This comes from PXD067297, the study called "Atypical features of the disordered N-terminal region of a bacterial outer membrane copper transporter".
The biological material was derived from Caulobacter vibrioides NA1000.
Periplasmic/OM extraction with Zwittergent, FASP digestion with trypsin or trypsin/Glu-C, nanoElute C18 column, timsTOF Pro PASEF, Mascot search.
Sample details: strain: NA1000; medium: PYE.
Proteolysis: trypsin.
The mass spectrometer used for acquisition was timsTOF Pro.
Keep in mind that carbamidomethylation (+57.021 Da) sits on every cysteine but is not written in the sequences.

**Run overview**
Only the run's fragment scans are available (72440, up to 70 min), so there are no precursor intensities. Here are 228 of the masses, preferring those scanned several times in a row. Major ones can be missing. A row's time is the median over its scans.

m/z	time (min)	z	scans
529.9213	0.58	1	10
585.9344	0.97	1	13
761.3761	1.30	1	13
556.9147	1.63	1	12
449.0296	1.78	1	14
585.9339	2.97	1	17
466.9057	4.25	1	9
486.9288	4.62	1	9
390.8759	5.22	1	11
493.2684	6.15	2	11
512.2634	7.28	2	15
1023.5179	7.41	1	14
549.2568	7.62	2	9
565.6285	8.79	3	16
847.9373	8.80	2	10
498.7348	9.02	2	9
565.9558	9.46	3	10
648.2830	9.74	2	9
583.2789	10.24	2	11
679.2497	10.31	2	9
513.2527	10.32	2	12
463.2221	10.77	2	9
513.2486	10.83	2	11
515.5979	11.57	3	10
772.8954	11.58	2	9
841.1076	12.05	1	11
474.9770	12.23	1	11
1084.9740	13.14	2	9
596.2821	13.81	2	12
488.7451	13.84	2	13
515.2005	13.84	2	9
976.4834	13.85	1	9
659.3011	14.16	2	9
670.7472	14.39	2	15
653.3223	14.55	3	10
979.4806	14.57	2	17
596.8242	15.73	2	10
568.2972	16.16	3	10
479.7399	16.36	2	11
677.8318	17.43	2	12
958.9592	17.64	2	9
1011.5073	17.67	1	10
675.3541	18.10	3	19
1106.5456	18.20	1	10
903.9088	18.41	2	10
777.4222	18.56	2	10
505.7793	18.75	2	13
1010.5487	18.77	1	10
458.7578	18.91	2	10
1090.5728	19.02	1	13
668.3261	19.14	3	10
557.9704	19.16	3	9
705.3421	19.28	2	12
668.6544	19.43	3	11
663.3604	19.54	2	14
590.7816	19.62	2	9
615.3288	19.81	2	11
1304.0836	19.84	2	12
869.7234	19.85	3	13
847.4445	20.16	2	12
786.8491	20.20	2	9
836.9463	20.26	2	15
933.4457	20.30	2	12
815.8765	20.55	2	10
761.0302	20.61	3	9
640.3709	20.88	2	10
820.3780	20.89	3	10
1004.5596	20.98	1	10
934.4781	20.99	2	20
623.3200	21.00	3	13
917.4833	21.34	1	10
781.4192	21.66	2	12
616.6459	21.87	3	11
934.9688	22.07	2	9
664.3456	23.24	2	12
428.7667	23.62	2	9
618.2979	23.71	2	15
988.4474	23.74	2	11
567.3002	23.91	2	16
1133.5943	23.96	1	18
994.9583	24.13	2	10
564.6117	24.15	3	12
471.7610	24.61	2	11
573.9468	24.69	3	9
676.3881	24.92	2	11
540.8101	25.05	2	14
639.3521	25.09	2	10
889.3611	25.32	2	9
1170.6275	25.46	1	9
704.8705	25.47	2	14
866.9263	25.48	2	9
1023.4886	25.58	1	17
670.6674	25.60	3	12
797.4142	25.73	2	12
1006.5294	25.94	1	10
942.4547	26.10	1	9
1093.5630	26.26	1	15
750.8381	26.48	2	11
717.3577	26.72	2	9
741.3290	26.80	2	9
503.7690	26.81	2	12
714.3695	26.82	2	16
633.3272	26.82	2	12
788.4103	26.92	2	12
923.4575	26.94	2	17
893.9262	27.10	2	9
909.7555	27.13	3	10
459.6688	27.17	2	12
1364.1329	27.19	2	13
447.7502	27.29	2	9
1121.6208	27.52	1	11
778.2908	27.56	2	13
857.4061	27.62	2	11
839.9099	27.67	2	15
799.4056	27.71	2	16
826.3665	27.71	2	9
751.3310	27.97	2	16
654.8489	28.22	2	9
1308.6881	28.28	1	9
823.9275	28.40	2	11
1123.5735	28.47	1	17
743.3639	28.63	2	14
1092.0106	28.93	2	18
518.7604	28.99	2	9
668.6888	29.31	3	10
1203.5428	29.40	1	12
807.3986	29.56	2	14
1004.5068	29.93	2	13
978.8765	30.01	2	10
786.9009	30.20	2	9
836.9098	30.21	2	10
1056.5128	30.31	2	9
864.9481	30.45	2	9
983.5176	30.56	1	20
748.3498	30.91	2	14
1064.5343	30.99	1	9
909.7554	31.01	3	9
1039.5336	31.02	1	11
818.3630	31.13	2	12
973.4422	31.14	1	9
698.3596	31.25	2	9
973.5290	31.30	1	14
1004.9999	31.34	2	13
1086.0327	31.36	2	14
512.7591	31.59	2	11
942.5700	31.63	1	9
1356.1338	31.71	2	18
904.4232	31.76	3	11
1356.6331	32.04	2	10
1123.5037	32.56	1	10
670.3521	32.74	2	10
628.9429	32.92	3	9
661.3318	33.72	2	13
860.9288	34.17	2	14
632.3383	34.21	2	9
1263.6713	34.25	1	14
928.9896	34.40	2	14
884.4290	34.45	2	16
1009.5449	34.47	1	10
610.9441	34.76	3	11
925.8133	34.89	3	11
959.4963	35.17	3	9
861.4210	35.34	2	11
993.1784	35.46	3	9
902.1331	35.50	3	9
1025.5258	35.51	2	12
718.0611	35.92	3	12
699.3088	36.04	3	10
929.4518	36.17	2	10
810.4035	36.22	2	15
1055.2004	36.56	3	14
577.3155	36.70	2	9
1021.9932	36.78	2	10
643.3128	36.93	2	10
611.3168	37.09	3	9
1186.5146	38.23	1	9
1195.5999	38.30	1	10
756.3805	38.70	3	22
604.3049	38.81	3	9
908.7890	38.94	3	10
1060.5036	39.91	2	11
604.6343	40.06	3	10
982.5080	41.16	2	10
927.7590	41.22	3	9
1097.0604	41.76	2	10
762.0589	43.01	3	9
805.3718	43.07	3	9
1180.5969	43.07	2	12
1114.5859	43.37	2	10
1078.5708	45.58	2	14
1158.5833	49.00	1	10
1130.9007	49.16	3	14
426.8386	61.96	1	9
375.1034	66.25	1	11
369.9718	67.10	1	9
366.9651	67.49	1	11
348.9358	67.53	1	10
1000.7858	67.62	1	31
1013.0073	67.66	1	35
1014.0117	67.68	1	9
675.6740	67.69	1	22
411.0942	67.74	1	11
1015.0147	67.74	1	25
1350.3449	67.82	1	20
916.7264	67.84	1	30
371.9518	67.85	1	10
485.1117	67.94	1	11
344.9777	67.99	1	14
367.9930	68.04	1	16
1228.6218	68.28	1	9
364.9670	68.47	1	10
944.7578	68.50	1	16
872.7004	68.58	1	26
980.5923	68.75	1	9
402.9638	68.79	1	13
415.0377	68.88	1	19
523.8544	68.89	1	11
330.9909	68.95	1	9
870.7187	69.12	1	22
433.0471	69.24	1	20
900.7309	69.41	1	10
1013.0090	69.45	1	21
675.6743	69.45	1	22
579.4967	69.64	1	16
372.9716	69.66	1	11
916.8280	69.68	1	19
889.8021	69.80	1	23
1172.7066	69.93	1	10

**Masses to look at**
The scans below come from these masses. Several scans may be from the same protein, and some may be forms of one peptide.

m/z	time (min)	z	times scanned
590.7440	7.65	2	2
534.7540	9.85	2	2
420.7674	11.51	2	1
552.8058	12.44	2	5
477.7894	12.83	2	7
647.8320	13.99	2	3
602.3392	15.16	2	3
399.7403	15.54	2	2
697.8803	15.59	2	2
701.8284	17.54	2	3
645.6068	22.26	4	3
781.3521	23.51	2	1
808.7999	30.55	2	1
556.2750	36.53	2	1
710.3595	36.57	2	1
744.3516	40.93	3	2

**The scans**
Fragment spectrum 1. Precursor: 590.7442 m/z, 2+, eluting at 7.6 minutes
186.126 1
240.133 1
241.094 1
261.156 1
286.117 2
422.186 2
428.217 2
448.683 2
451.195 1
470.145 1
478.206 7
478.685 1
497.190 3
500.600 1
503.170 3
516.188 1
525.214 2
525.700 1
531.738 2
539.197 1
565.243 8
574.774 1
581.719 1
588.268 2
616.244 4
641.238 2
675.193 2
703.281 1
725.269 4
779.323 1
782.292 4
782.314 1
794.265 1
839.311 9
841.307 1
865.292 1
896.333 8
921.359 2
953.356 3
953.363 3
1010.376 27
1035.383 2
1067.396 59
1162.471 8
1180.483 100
Proposed sequence: IGGGGGGCSGCGGK (secure)
From: Articulin (CCNA_00711, A0A0H3C5D9)
Fragment assignments: 261.156 (y3) | 478.206 (y5) | 565.243 (y6) | 725.269 (y7) | 782.292 (y8) | 839.311 (y9) | 896.333 (y10) | 953.356 (y11) | 1010.376 (y12) | 1067.396 (y13) | 616.244 (b8) | 703.281 (b9) | 1180.483 (prec)

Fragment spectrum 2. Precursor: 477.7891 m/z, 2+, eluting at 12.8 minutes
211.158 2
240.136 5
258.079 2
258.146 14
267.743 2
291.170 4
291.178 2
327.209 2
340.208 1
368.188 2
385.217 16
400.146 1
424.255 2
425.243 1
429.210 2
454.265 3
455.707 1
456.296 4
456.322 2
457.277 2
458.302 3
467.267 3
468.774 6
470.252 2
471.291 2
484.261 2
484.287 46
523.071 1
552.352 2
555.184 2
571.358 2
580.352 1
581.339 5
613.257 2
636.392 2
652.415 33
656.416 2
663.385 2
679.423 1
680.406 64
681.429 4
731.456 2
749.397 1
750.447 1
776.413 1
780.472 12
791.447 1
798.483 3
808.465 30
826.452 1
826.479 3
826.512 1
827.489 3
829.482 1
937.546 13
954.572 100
Proposed sequence: RVEVPVQK (secure)
From: Articulin (CCNA_00711, A0A0H3C5D9)
Fragment assignments: 471.291 (y4) | 385.217 (b3) | 484.287 (b4) | 581.339 (b5) | 680.406 (b6) | 808.465 (b7) | 258.146 (y2-NH3) | 454.265 (y4-NH3) | 368.188 (b3-NH3) | 663.385 (b6-NH3) | 791.447 (b7-NH3) | 652.415 (a6) | 780.472 (a7) | 954.572 (prec) | 424.255 (internal-VPVQ)

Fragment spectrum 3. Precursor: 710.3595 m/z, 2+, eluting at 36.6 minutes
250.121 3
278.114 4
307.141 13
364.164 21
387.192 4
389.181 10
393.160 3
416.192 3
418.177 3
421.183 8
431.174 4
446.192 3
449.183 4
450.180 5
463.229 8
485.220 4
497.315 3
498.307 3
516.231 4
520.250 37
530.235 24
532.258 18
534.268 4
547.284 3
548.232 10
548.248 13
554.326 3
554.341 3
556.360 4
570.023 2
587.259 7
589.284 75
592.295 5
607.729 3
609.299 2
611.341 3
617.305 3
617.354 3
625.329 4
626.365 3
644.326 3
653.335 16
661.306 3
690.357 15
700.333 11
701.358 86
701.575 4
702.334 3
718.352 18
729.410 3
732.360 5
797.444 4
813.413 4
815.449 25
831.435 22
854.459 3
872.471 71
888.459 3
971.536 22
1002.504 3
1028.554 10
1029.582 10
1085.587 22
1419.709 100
Proposed sequence: GGGYGGVGLIGGGGWR (secure)
From: Articulin (CCNA_00711, A0A0H3C5D9)
Fragment assignments: 532.258 (y5) | 589.284 (y6) | 815.449 (y8) | 872.471 (y9) | 971.536 (y10) | 1028.554 (y11) | 1085.587 (y12) | 653.335 (y14++) | 449.183 (b6) | 548.248 (b7) | 718.352 (b9) | 831.435 (b10) | 888.459 (b11) | 1002.504 (b13) | 431.174 (b6-H2O) | 530.235 (b7-H2O) | 587.259 (b8-H2O) | 700.333 (b9-H2O) | 813.413 (b10-H2O) | 421.183 (a6) | 520.250 (a7) | 690.357 (a9) | 701.358 (prec-H2O++) | 1419.709 (prec) | 278.114 (internal-GGY)

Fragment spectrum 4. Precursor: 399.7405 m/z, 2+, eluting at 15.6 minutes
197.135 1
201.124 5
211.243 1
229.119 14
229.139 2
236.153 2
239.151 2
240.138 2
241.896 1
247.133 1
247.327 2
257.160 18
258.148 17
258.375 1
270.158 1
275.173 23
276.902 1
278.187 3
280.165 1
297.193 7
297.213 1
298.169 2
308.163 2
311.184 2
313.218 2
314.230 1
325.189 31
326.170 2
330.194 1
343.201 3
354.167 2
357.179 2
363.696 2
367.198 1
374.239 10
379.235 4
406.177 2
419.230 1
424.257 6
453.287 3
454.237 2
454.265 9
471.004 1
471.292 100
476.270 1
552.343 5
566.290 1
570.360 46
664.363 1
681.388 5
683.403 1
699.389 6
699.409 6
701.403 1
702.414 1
Proposed sequence: VEVPVQK (secure)
From: Articulin (CCNA_00711, A0A0H3C5D9)
Fragment assignments: 275.173 (y2) | 374.239 (y3) | 471.292 (y4) | 236.153 (y4++) | 570.360 (y5) | 699.409 (y6) | 229.119 (b2) | 257.160 (y2-H2O) | 258.148 (y2-NH3) | 453.287 (y4-H2O) | 454.265 (y4-NH3) | 681.388 (y6-H2O) | 201.124 (a2) | 308.163 (internal-EVP-H2O) | 325.189 (internal-PVQ) | 326.170 (internal-EVP) | 424.257 (internal-VPVQ)

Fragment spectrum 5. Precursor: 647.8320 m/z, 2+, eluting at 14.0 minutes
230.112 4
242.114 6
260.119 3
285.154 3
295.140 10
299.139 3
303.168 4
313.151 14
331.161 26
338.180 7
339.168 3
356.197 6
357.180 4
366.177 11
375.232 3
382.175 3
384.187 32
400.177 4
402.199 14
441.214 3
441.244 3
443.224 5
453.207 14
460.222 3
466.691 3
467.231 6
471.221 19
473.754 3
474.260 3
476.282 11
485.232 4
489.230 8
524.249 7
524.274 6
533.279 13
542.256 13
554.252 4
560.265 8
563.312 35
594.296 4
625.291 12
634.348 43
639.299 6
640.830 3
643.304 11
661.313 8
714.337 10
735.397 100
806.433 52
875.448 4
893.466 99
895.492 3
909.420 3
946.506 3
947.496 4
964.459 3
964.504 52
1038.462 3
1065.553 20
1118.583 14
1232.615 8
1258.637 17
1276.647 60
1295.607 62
Proposed sequence: ASATASATASTSIR (secure)
From: Articulin (CCNA_00711, A0A0H3C5D9)
Fragment assignments: 375.232 (y3) | 476.282 (y4) | 563.312 (y5) | 634.348 (y6) | 735.397 (y7) | 806.433 (y8) | 893.466 (y9) | 964.504 (y10) | 1065.553 (y11) | 533.279 (y11++) | 230.112 (b3) | 331.161 (b4) | 402.199 (b5) | 489.230 (b6) | 560.265 (b7) | 661.313 (b8) | 875.448 (y9-H2O) | 473.754 (y10-H2O++) | 524.274 (y11-H2O++) | 1118.583 (y12-H2O) | 313.151 (b4-H2O) | 384.187 (b5-H2O) | 471.221 (b6-H2O) | 542.256 (b7-H2O) | 643.304 (b8-H2O) | 714.337 (b9-H2O) | 303.168 (a4)

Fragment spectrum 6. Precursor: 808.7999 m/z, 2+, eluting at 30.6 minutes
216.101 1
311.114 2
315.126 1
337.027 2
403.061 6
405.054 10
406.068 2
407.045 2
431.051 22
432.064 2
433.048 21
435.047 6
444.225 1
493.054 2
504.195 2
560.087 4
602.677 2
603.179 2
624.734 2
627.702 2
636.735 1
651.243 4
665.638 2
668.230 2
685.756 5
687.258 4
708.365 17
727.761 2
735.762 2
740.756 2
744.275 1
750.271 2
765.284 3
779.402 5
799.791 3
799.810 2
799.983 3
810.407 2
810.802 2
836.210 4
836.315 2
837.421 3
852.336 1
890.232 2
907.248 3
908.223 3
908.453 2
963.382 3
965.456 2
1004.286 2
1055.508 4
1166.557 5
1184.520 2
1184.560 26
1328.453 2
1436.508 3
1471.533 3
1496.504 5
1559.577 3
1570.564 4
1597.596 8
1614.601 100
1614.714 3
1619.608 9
Proposed sequence: not identified

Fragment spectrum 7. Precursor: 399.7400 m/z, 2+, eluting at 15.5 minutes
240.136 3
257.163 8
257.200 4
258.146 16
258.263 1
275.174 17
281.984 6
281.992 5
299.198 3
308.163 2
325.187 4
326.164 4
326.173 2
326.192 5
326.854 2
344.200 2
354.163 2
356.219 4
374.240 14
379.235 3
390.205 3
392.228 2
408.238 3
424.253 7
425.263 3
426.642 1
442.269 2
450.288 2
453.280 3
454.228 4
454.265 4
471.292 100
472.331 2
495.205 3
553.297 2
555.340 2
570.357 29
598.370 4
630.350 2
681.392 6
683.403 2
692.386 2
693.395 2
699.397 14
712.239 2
Same precursor as scan 4 and at about the same time. Shared peaks include that scan's y2, y3, y4, y5 and y6.
Proposed sequence: VEVPVQK (secure)
From: Articulin (CCNA_00711, A0A0H3C5D9)
Fragment assignments: 275.174 (y2) | 374.240 (y3) | 471.292 (y4) | 570.357 (y5) | 699.397 (y6) | 258.146 (y2-NH3) | 453.280 (y4-H2O) | 454.265 (y4-NH3) | 681.392 (y6-H2O) | 325.187 (internal-PVQ) | 326.173 (internal-EVP) | 424.253 (internal-VPVQ)

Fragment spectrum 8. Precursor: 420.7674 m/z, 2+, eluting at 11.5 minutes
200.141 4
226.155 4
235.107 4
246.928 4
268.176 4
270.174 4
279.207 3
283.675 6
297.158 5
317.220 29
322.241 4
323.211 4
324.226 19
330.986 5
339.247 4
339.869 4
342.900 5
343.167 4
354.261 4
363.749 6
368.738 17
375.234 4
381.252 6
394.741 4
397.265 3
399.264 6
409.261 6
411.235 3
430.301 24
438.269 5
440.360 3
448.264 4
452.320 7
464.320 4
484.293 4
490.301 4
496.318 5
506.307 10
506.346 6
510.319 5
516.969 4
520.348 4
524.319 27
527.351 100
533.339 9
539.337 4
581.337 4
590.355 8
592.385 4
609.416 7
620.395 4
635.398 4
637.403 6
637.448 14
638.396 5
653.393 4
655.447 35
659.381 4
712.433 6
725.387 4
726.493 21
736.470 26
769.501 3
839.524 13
Proposed sequence: NAKPLLGK (secure)
From: Electron transfer flavoprotein-ubiquinone oxidoreductase (fzeA, A0A0H3C7Z9)
Fragment assignments: 317.220 (y3) | 430.301 (y4) | 527.351 (y5) | 655.447 (y6) | 726.493 (y7) | 363.749 (y7++) | 411.235 (b4) | 524.319 (b5) | 637.403 (b6) | 510.319 (y5-NH3) | 297.158 (b3-NH3) | 506.307 (b5-H2O) | 200.141 (internal-AK) | 226.155 (internal-KP) | 324.226 (internal-PLL) | 381.252 (internal-PLLG) | 452.320 (internal-KPLL)

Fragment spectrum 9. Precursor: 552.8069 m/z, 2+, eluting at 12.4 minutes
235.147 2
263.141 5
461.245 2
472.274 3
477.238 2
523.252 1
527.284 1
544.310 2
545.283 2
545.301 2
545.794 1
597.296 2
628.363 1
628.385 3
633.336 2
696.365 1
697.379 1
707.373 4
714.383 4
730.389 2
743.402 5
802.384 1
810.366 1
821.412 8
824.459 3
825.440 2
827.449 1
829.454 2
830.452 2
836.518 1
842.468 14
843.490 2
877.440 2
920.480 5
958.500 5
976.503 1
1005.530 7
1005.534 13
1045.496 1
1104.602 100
Proposed sequence: VYVDRPVEK (secure)
From: Articulin (CCNA_00711, A0A0H3C5D9)
Fragment assignments: 472.274 (y4) | 628.385 (y5) | 743.402 (y6) | 842.468 (y7) | 1005.534 (y8) | 263.141 (b2) | 477.238 (b4) | 633.336 (b5) | 730.389 (b6) | 829.454 (b7) | 958.500 (b8) | 824.459 (y7-H2O) | 825.440 (y7-NH3) | 235.147 (a2) | 1104.602 (prec)
Further peaks fit a co-eluting peptide: ANVNYQATPK, 2+, precursor 553.29. Ions: 544.310 (y5) | 707.373 (y6) | 821.412 (y7) | 920.480 (y8)

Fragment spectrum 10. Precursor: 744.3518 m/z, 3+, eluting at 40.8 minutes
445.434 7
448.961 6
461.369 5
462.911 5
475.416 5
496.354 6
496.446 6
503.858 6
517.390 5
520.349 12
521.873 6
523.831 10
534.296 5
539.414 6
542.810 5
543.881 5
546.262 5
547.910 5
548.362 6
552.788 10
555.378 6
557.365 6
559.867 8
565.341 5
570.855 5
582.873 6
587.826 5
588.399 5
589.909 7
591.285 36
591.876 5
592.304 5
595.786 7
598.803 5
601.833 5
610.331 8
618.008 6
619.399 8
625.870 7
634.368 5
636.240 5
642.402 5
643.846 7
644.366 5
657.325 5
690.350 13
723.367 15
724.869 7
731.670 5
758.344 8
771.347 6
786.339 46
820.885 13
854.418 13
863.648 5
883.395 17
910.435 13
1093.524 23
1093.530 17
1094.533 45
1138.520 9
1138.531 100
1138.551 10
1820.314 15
Proposed sequence: HDGYAELPPLPMGYVGSASGGR (probable)
From: Articulin (CCNA_00711, A0A0H3C5D9)
Fragment assignments: 591.285 (y7) | 690.350 (y8) | 910.435 (y10) | 1138.531 (y12) | 723.367 (y15++) | 786.339 (b7) | 883.395 (b8) | 1093.530 (b10) | 595.786 (b11++) | 771.347 (b14++) | 820.885 (b15++) | 758.344 (a7)

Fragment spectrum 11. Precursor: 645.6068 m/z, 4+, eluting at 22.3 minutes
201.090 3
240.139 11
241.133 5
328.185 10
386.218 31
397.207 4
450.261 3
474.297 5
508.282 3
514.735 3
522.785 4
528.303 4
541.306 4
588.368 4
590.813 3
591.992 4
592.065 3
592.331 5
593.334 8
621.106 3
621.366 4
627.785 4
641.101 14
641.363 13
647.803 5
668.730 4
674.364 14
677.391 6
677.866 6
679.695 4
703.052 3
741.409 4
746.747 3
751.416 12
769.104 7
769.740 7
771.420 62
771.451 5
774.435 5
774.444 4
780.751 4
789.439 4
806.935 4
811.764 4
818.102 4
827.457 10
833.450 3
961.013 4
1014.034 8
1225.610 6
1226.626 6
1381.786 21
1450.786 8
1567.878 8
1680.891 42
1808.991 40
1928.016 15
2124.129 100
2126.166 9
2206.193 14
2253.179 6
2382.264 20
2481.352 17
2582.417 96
Proposed sequence: VVEKPVYVDRPVPSDKPAEVVEK (secure)
From: Articulin (CCNA_00711, A0A0H3C5D9)
Fragment assignments: 474.297 (y4) | 674.364 (y6) | 771.420 (y7) | 386.218 (y7++) | 450.261 (y8++) | 833.450 (y15++) | 1928.016 (y17) | 1014.034 (y18++) | 2124.129 (y19) | 751.416 (y20+++) | 827.457 (y22+++) | 328.185 (b3) | 593.334 (b10++) | 1381.786 (b12) | 1680.891 (b15) | 1808.991 (b16) | 811.764 (b22+++) | 590.813 (y11-H2O++) | 774.435 (b14-H2O++) | 641.101 (prec-H2O++++) | 641.363 (prec-NH3++++) | 397.207 (internal-PAEV)

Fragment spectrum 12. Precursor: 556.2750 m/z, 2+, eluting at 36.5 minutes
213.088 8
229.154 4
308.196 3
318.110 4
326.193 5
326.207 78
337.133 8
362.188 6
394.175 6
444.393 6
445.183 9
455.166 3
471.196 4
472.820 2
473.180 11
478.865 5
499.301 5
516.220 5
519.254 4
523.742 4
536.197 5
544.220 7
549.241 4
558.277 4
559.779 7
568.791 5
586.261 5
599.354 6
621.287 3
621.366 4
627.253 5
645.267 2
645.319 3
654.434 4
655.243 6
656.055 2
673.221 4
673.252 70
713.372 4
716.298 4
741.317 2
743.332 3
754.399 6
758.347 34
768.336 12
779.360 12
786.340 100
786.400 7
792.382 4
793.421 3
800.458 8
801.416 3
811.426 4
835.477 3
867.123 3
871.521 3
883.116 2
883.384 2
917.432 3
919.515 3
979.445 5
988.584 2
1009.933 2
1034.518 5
Proposed sequence: HDGYAELPPL (secure)
From: Articulin (CCNA_00711, A0A0H3C5D9)
Fragment assignments: 229.154 (y2) | 326.207 (y3) | 473.180 (b4) | 544.220 (b5) | 673.252 (b6) | 337.133 (b6++) | 786.340 (b7) | 883.384 (b8) | 308.196 (y3-H2O) | 621.366 (y6-H2O) | 455.166 (b4-H2O) | 655.243 (b6-H2O) | 768.336 (b7-H2O) | 445.183 (a4) | 516.220 (a5) | 758.347 (a7)

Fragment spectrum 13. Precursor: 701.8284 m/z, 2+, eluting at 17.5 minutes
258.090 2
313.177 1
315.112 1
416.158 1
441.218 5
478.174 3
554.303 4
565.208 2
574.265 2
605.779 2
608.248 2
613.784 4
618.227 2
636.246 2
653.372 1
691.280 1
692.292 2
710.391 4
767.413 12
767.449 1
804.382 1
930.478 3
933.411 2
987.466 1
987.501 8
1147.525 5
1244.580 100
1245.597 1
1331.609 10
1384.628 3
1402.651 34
Proposed sequence: ASPCGYGGVIEHR (secure)
From: Articulin (CCNA_00711, A0A0H3C5D9)
Fragment assignments: 441.218 (y3) | 554.303 (y4) | 653.372 (y5) | 710.391 (y6) | 767.413 (y7) | 930.478 (y8) | 987.501 (y9) | 1147.525 (y10) | 574.265 (y10++) | 1244.580 (y11) | 1331.609 (y12) | 416.158 (b4) | 636.246 (b6) | 613.784 (y11-H2O++) | 618.227 (b6-H2O) | 608.248 (a6) | 1402.651 (prec) | 258.090 (internal-PC) | 315.112 (internal-PCG) | 478.174 (internal-PCGY)

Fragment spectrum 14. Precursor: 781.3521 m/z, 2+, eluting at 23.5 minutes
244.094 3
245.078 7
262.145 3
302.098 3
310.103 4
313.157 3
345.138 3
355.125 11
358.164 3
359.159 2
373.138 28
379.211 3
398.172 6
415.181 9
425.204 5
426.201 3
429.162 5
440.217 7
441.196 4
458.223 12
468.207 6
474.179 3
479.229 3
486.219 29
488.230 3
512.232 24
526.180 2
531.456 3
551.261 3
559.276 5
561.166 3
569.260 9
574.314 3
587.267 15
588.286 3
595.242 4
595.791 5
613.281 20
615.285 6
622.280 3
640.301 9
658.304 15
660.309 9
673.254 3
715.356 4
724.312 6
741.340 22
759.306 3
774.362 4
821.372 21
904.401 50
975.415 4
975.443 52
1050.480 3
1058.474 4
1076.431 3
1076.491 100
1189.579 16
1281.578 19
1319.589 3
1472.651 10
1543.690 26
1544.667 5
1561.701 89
Proposed sequence: AGDELTAYQTSYDK (secure)
From: Electron transfer flavoprotein-ubiquinone oxidoreductase (fzeA, A0A0H3C7Z9)
Fragment assignments: 425.204 (y3) | 512.232 (y4) | 613.281 (y5) | 741.340 (y6) | 904.401 (y7) | 975.443 (y8) | 488.230 (y8++) | 1076.491 (y9) | 1189.579 (y10) | 244.094 (b3) | 373.138 (b4) | 486.219 (b5) | 587.267 (b6) | 658.304 (b7) | 821.372 (b8) | 1050.480 (b10) | 724.312 (y6-NH3) | 479.229 (y8-H2O++) | 1058.474 (y9-H2O) | 1472.651 (y13-H2O) | 355.125 (b4-H2O) | 468.207 (b5-H2O) | 569.260 (b6-H2O) | 640.301 (b7-H2O) | 345.138 (a4) | 458.223 (a5) | 559.276 (a6) | 1561.701 (prec) | 245.078 (internal-DE) | 302.098 (internal-GDE) | 358.164 (internal-DEL) | 415.181 (internal-GDEL)

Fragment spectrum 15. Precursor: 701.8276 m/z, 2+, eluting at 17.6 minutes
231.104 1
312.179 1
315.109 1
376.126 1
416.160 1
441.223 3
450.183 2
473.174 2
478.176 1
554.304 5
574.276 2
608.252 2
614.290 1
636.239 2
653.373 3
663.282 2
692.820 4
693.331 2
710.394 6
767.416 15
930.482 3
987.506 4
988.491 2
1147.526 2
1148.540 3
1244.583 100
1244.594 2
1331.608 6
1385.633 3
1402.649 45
Same precursor as scan 13 and at about the same time. Recurring here: that scan's y6, y7, y8, y9, y10, y10++, y11 and y12.
Proposed sequence: ASPCGYGGVIEHR (secure)
From: Articulin (CCNA_00711, A0A0H3C5D9)
Fragment assignments: 312.179 (y2) | 441.223 (y3) | 554.304 (y4) | 653.373 (y5) | 710.394 (y6) | 767.416 (y7) | 930.482 (y8) | 987.506 (y9) | 1147.526 (y10) | 574.276 (y10++) | 1244.583 (y11) | 1331.608 (y12) | 416.160 (b4) | 473.174 (b5) | 636.239 (b6) | 614.290 (y11-NH3++) | 608.252 (a6) | 692.820 (prec-H2O++) | 1402.649 (prec) | 315.109 (internal-PCG) | 478.176 (internal-PCGY)

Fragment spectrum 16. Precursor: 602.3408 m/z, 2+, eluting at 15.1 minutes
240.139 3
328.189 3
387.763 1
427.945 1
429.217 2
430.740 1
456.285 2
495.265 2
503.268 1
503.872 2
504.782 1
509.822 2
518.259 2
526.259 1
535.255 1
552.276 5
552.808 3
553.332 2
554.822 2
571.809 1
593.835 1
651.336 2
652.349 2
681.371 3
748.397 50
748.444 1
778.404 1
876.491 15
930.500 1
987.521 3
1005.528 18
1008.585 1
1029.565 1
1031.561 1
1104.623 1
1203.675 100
Relative to scan 11, the neutral mass is about 1375.73 Da lighter. The peaks in common include that scan's b3. Moved by the same mass: that scan's y17 to 552.276 (y4 here), y19 to 748.397 (y6 here).
Proposed sequence: VVEKPVYVDR (secure)
From: Articulin (CCNA_00711, A0A0H3C5D9)
Fragment assignments: 552.276 (y4) | 651.336 (y5) | 748.397 (y6) | 876.491 (y7) | 1005.528 (y8) | 503.268 (y8++) | 1104.623 (y9) | 552.808 (y9++) | 328.189 (b3) | 456.285 (b4) | 553.332 (b5) | 1029.565 (b9) | 535.255 (y4-NH3) | 987.521 (y8-H2O) | 593.835 (prec-NH3++) | 1203.675 (prec)

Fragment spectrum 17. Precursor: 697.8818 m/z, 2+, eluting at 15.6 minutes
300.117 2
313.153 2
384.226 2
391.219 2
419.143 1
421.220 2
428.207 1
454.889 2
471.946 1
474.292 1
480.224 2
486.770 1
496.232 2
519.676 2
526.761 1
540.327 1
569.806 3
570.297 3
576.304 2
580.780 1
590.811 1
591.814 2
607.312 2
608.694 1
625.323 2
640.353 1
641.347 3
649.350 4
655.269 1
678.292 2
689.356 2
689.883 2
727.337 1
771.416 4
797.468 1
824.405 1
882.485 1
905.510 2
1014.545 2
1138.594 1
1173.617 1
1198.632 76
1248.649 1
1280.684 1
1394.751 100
Against scan 11, the neutral mass is about 1184.65 Da lighter. The peaks in common include scan 11's y4 and y7. Shifted by that mass: that scan's b15 to 496.232 (b5 here).
Proposed sequence: PVPSDKPAEVVEK (secure)
From: Articulin (CCNA_00711, A0A0H3C5D9)
Fragment assignments: 474.292 (y4) | 771.416 (y7) | 1014.545 (y9) | 1198.632 (y11) | 649.350 (y12++) | 496.232 (b5) | 1248.649 (b12) | 882.485 (y8-NH3) | 590.811 (y11-H2O++) | 1280.684 (y12-NH3) | 640.353 (y12-H2O++) | 607.312 (b6-NH3) | 689.356 (prec-NH3++) | 1394.751 (prec) | 300.117 (internal-PSD)

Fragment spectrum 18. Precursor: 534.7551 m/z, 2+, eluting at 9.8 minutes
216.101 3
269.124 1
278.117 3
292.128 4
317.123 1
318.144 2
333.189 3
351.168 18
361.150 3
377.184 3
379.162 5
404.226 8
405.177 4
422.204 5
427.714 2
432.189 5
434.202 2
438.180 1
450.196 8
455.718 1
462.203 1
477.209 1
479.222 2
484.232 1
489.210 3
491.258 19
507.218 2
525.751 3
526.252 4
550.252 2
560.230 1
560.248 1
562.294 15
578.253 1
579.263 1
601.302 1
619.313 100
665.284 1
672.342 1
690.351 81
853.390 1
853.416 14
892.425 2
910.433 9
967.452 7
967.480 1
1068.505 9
Proposed sequence: TGGYAGASASAR (secure)
From: Articulin (CCNA_00711, A0A0H3C5D9)
Fragment assignments: 333.189 (y3) | 404.226 (y4) | 491.258 (y5) | 562.294 (y6) | 619.313 (y7) | 690.351 (y8) | 853.416 (y9) | 910.433 (y10) | 455.718 (y10++) | 967.452 (y11) | 484.232 (y11++) | 216.101 (b3) | 379.162 (b4) | 450.196 (b5) | 507.218 (b6) | 578.253 (b7) | 665.284 (b8) | 601.302 (y7-H2O) | 672.342 (y8-H2O) | 892.425 (y10-H2O) | 361.150 (b4-H2O) | 432.189 (b5-H2O) | 489.210 (b6-H2O) | 560.248 (b7-H2O) | 351.168 (a4) | 422.204 (a5) | 479.222 (a6) | 525.751 (prec-H2O++) | 526.252 (prec-NH3++) | 1068.505 (prec) | 292.128 (internal-GYA)

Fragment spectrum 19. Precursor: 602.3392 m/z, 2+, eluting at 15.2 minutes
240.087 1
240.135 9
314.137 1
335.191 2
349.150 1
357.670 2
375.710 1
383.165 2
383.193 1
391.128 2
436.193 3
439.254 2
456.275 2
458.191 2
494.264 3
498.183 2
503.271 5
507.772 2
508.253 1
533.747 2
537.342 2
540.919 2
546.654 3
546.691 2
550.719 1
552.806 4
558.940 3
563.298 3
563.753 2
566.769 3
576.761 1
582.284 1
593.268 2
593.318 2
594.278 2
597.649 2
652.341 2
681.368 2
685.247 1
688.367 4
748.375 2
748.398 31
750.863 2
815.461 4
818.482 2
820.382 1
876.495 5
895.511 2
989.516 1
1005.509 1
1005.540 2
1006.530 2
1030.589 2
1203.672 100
The same precursor as scan 16 and at about the same time. Shared peaks include that scan's b4, y6, y7, y8, y8++ and y9++.
Proposed sequence: VVEKPVYVDR (secure)
From: Articulin (CCNA_00711, A0A0H3C5D9)
Fragment assignments: 748.398 (y6) | 876.495 (y7) | 1005.540 (y8) | 503.271 (y8++) | 552.806 (y9++) | 456.275 (b4) | 815.461 (b7) | 494.264 (y8-H2O++) | 439.254 (b4-NH3) | 1203.672 (prec)

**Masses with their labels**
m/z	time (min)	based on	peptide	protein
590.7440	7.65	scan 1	IGGGGGGCSGCGGK	Articulin (A0A0H3C5D9)
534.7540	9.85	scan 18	TGGYAGASASAR	Articulin (A0A0H3C5D9)
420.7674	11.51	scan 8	NAKPLLGK	fzeA
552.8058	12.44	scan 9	VYVDRPVEK	Articulin (A0A0H3C5D9)
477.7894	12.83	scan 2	RVEVPVQK	Articulin (A0A0H3C5D9)
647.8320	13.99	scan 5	ASATASATASTSIR	Articulin (A0A0H3C5D9)
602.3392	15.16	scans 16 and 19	VVEKPVYVDR	Articulin (A0A0H3C5D9)
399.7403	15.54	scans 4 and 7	VEVPVQK	Articulin (A0A0H3C5D9)
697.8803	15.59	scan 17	PVPSDKPAEVVEK	Articulin (A0A0H3C5D9)
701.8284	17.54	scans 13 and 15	ASPCGYGGVIEHR	Articulin (A0A0H3C5D9)
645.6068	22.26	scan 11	VVEKPVYVDRPVPSDKPAEVVEK	Articulin (A0A0H3C5D9)
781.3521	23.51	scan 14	AGDELTAYQTSYDK	fzeA
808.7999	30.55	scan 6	unlabelled	-
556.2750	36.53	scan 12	HDGYAELPPL	Articulin (A0A0H3C5D9)
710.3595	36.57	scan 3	GGGYGGVGLIGGGGWR	Articulin (A0A0H3C5D9)
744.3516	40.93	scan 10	HDGYAELPPLPMGYVGSASGGR	Articulin (A0A0H3C5D9)

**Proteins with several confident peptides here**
- Scans 1, 2, 3, 4, 5, 7, 9, 10, 11, 12, 13, 15, 16, 17, 18 and 19: 13 peptides of Articulin (CCNA_00711, A0A0H3C5D9). These scans cover residues 112-120, 155-162, 167-189, 265-277 and 287-364 of its 366 residues.
- Scans 8 and 14: 2 peptides of Electron transfer flavoprotein-ubiquinone oxidoreductase (fzeA, A0A0H3C7Z9). These scans cover residues 365-378 and 390-397 of its 558 residues.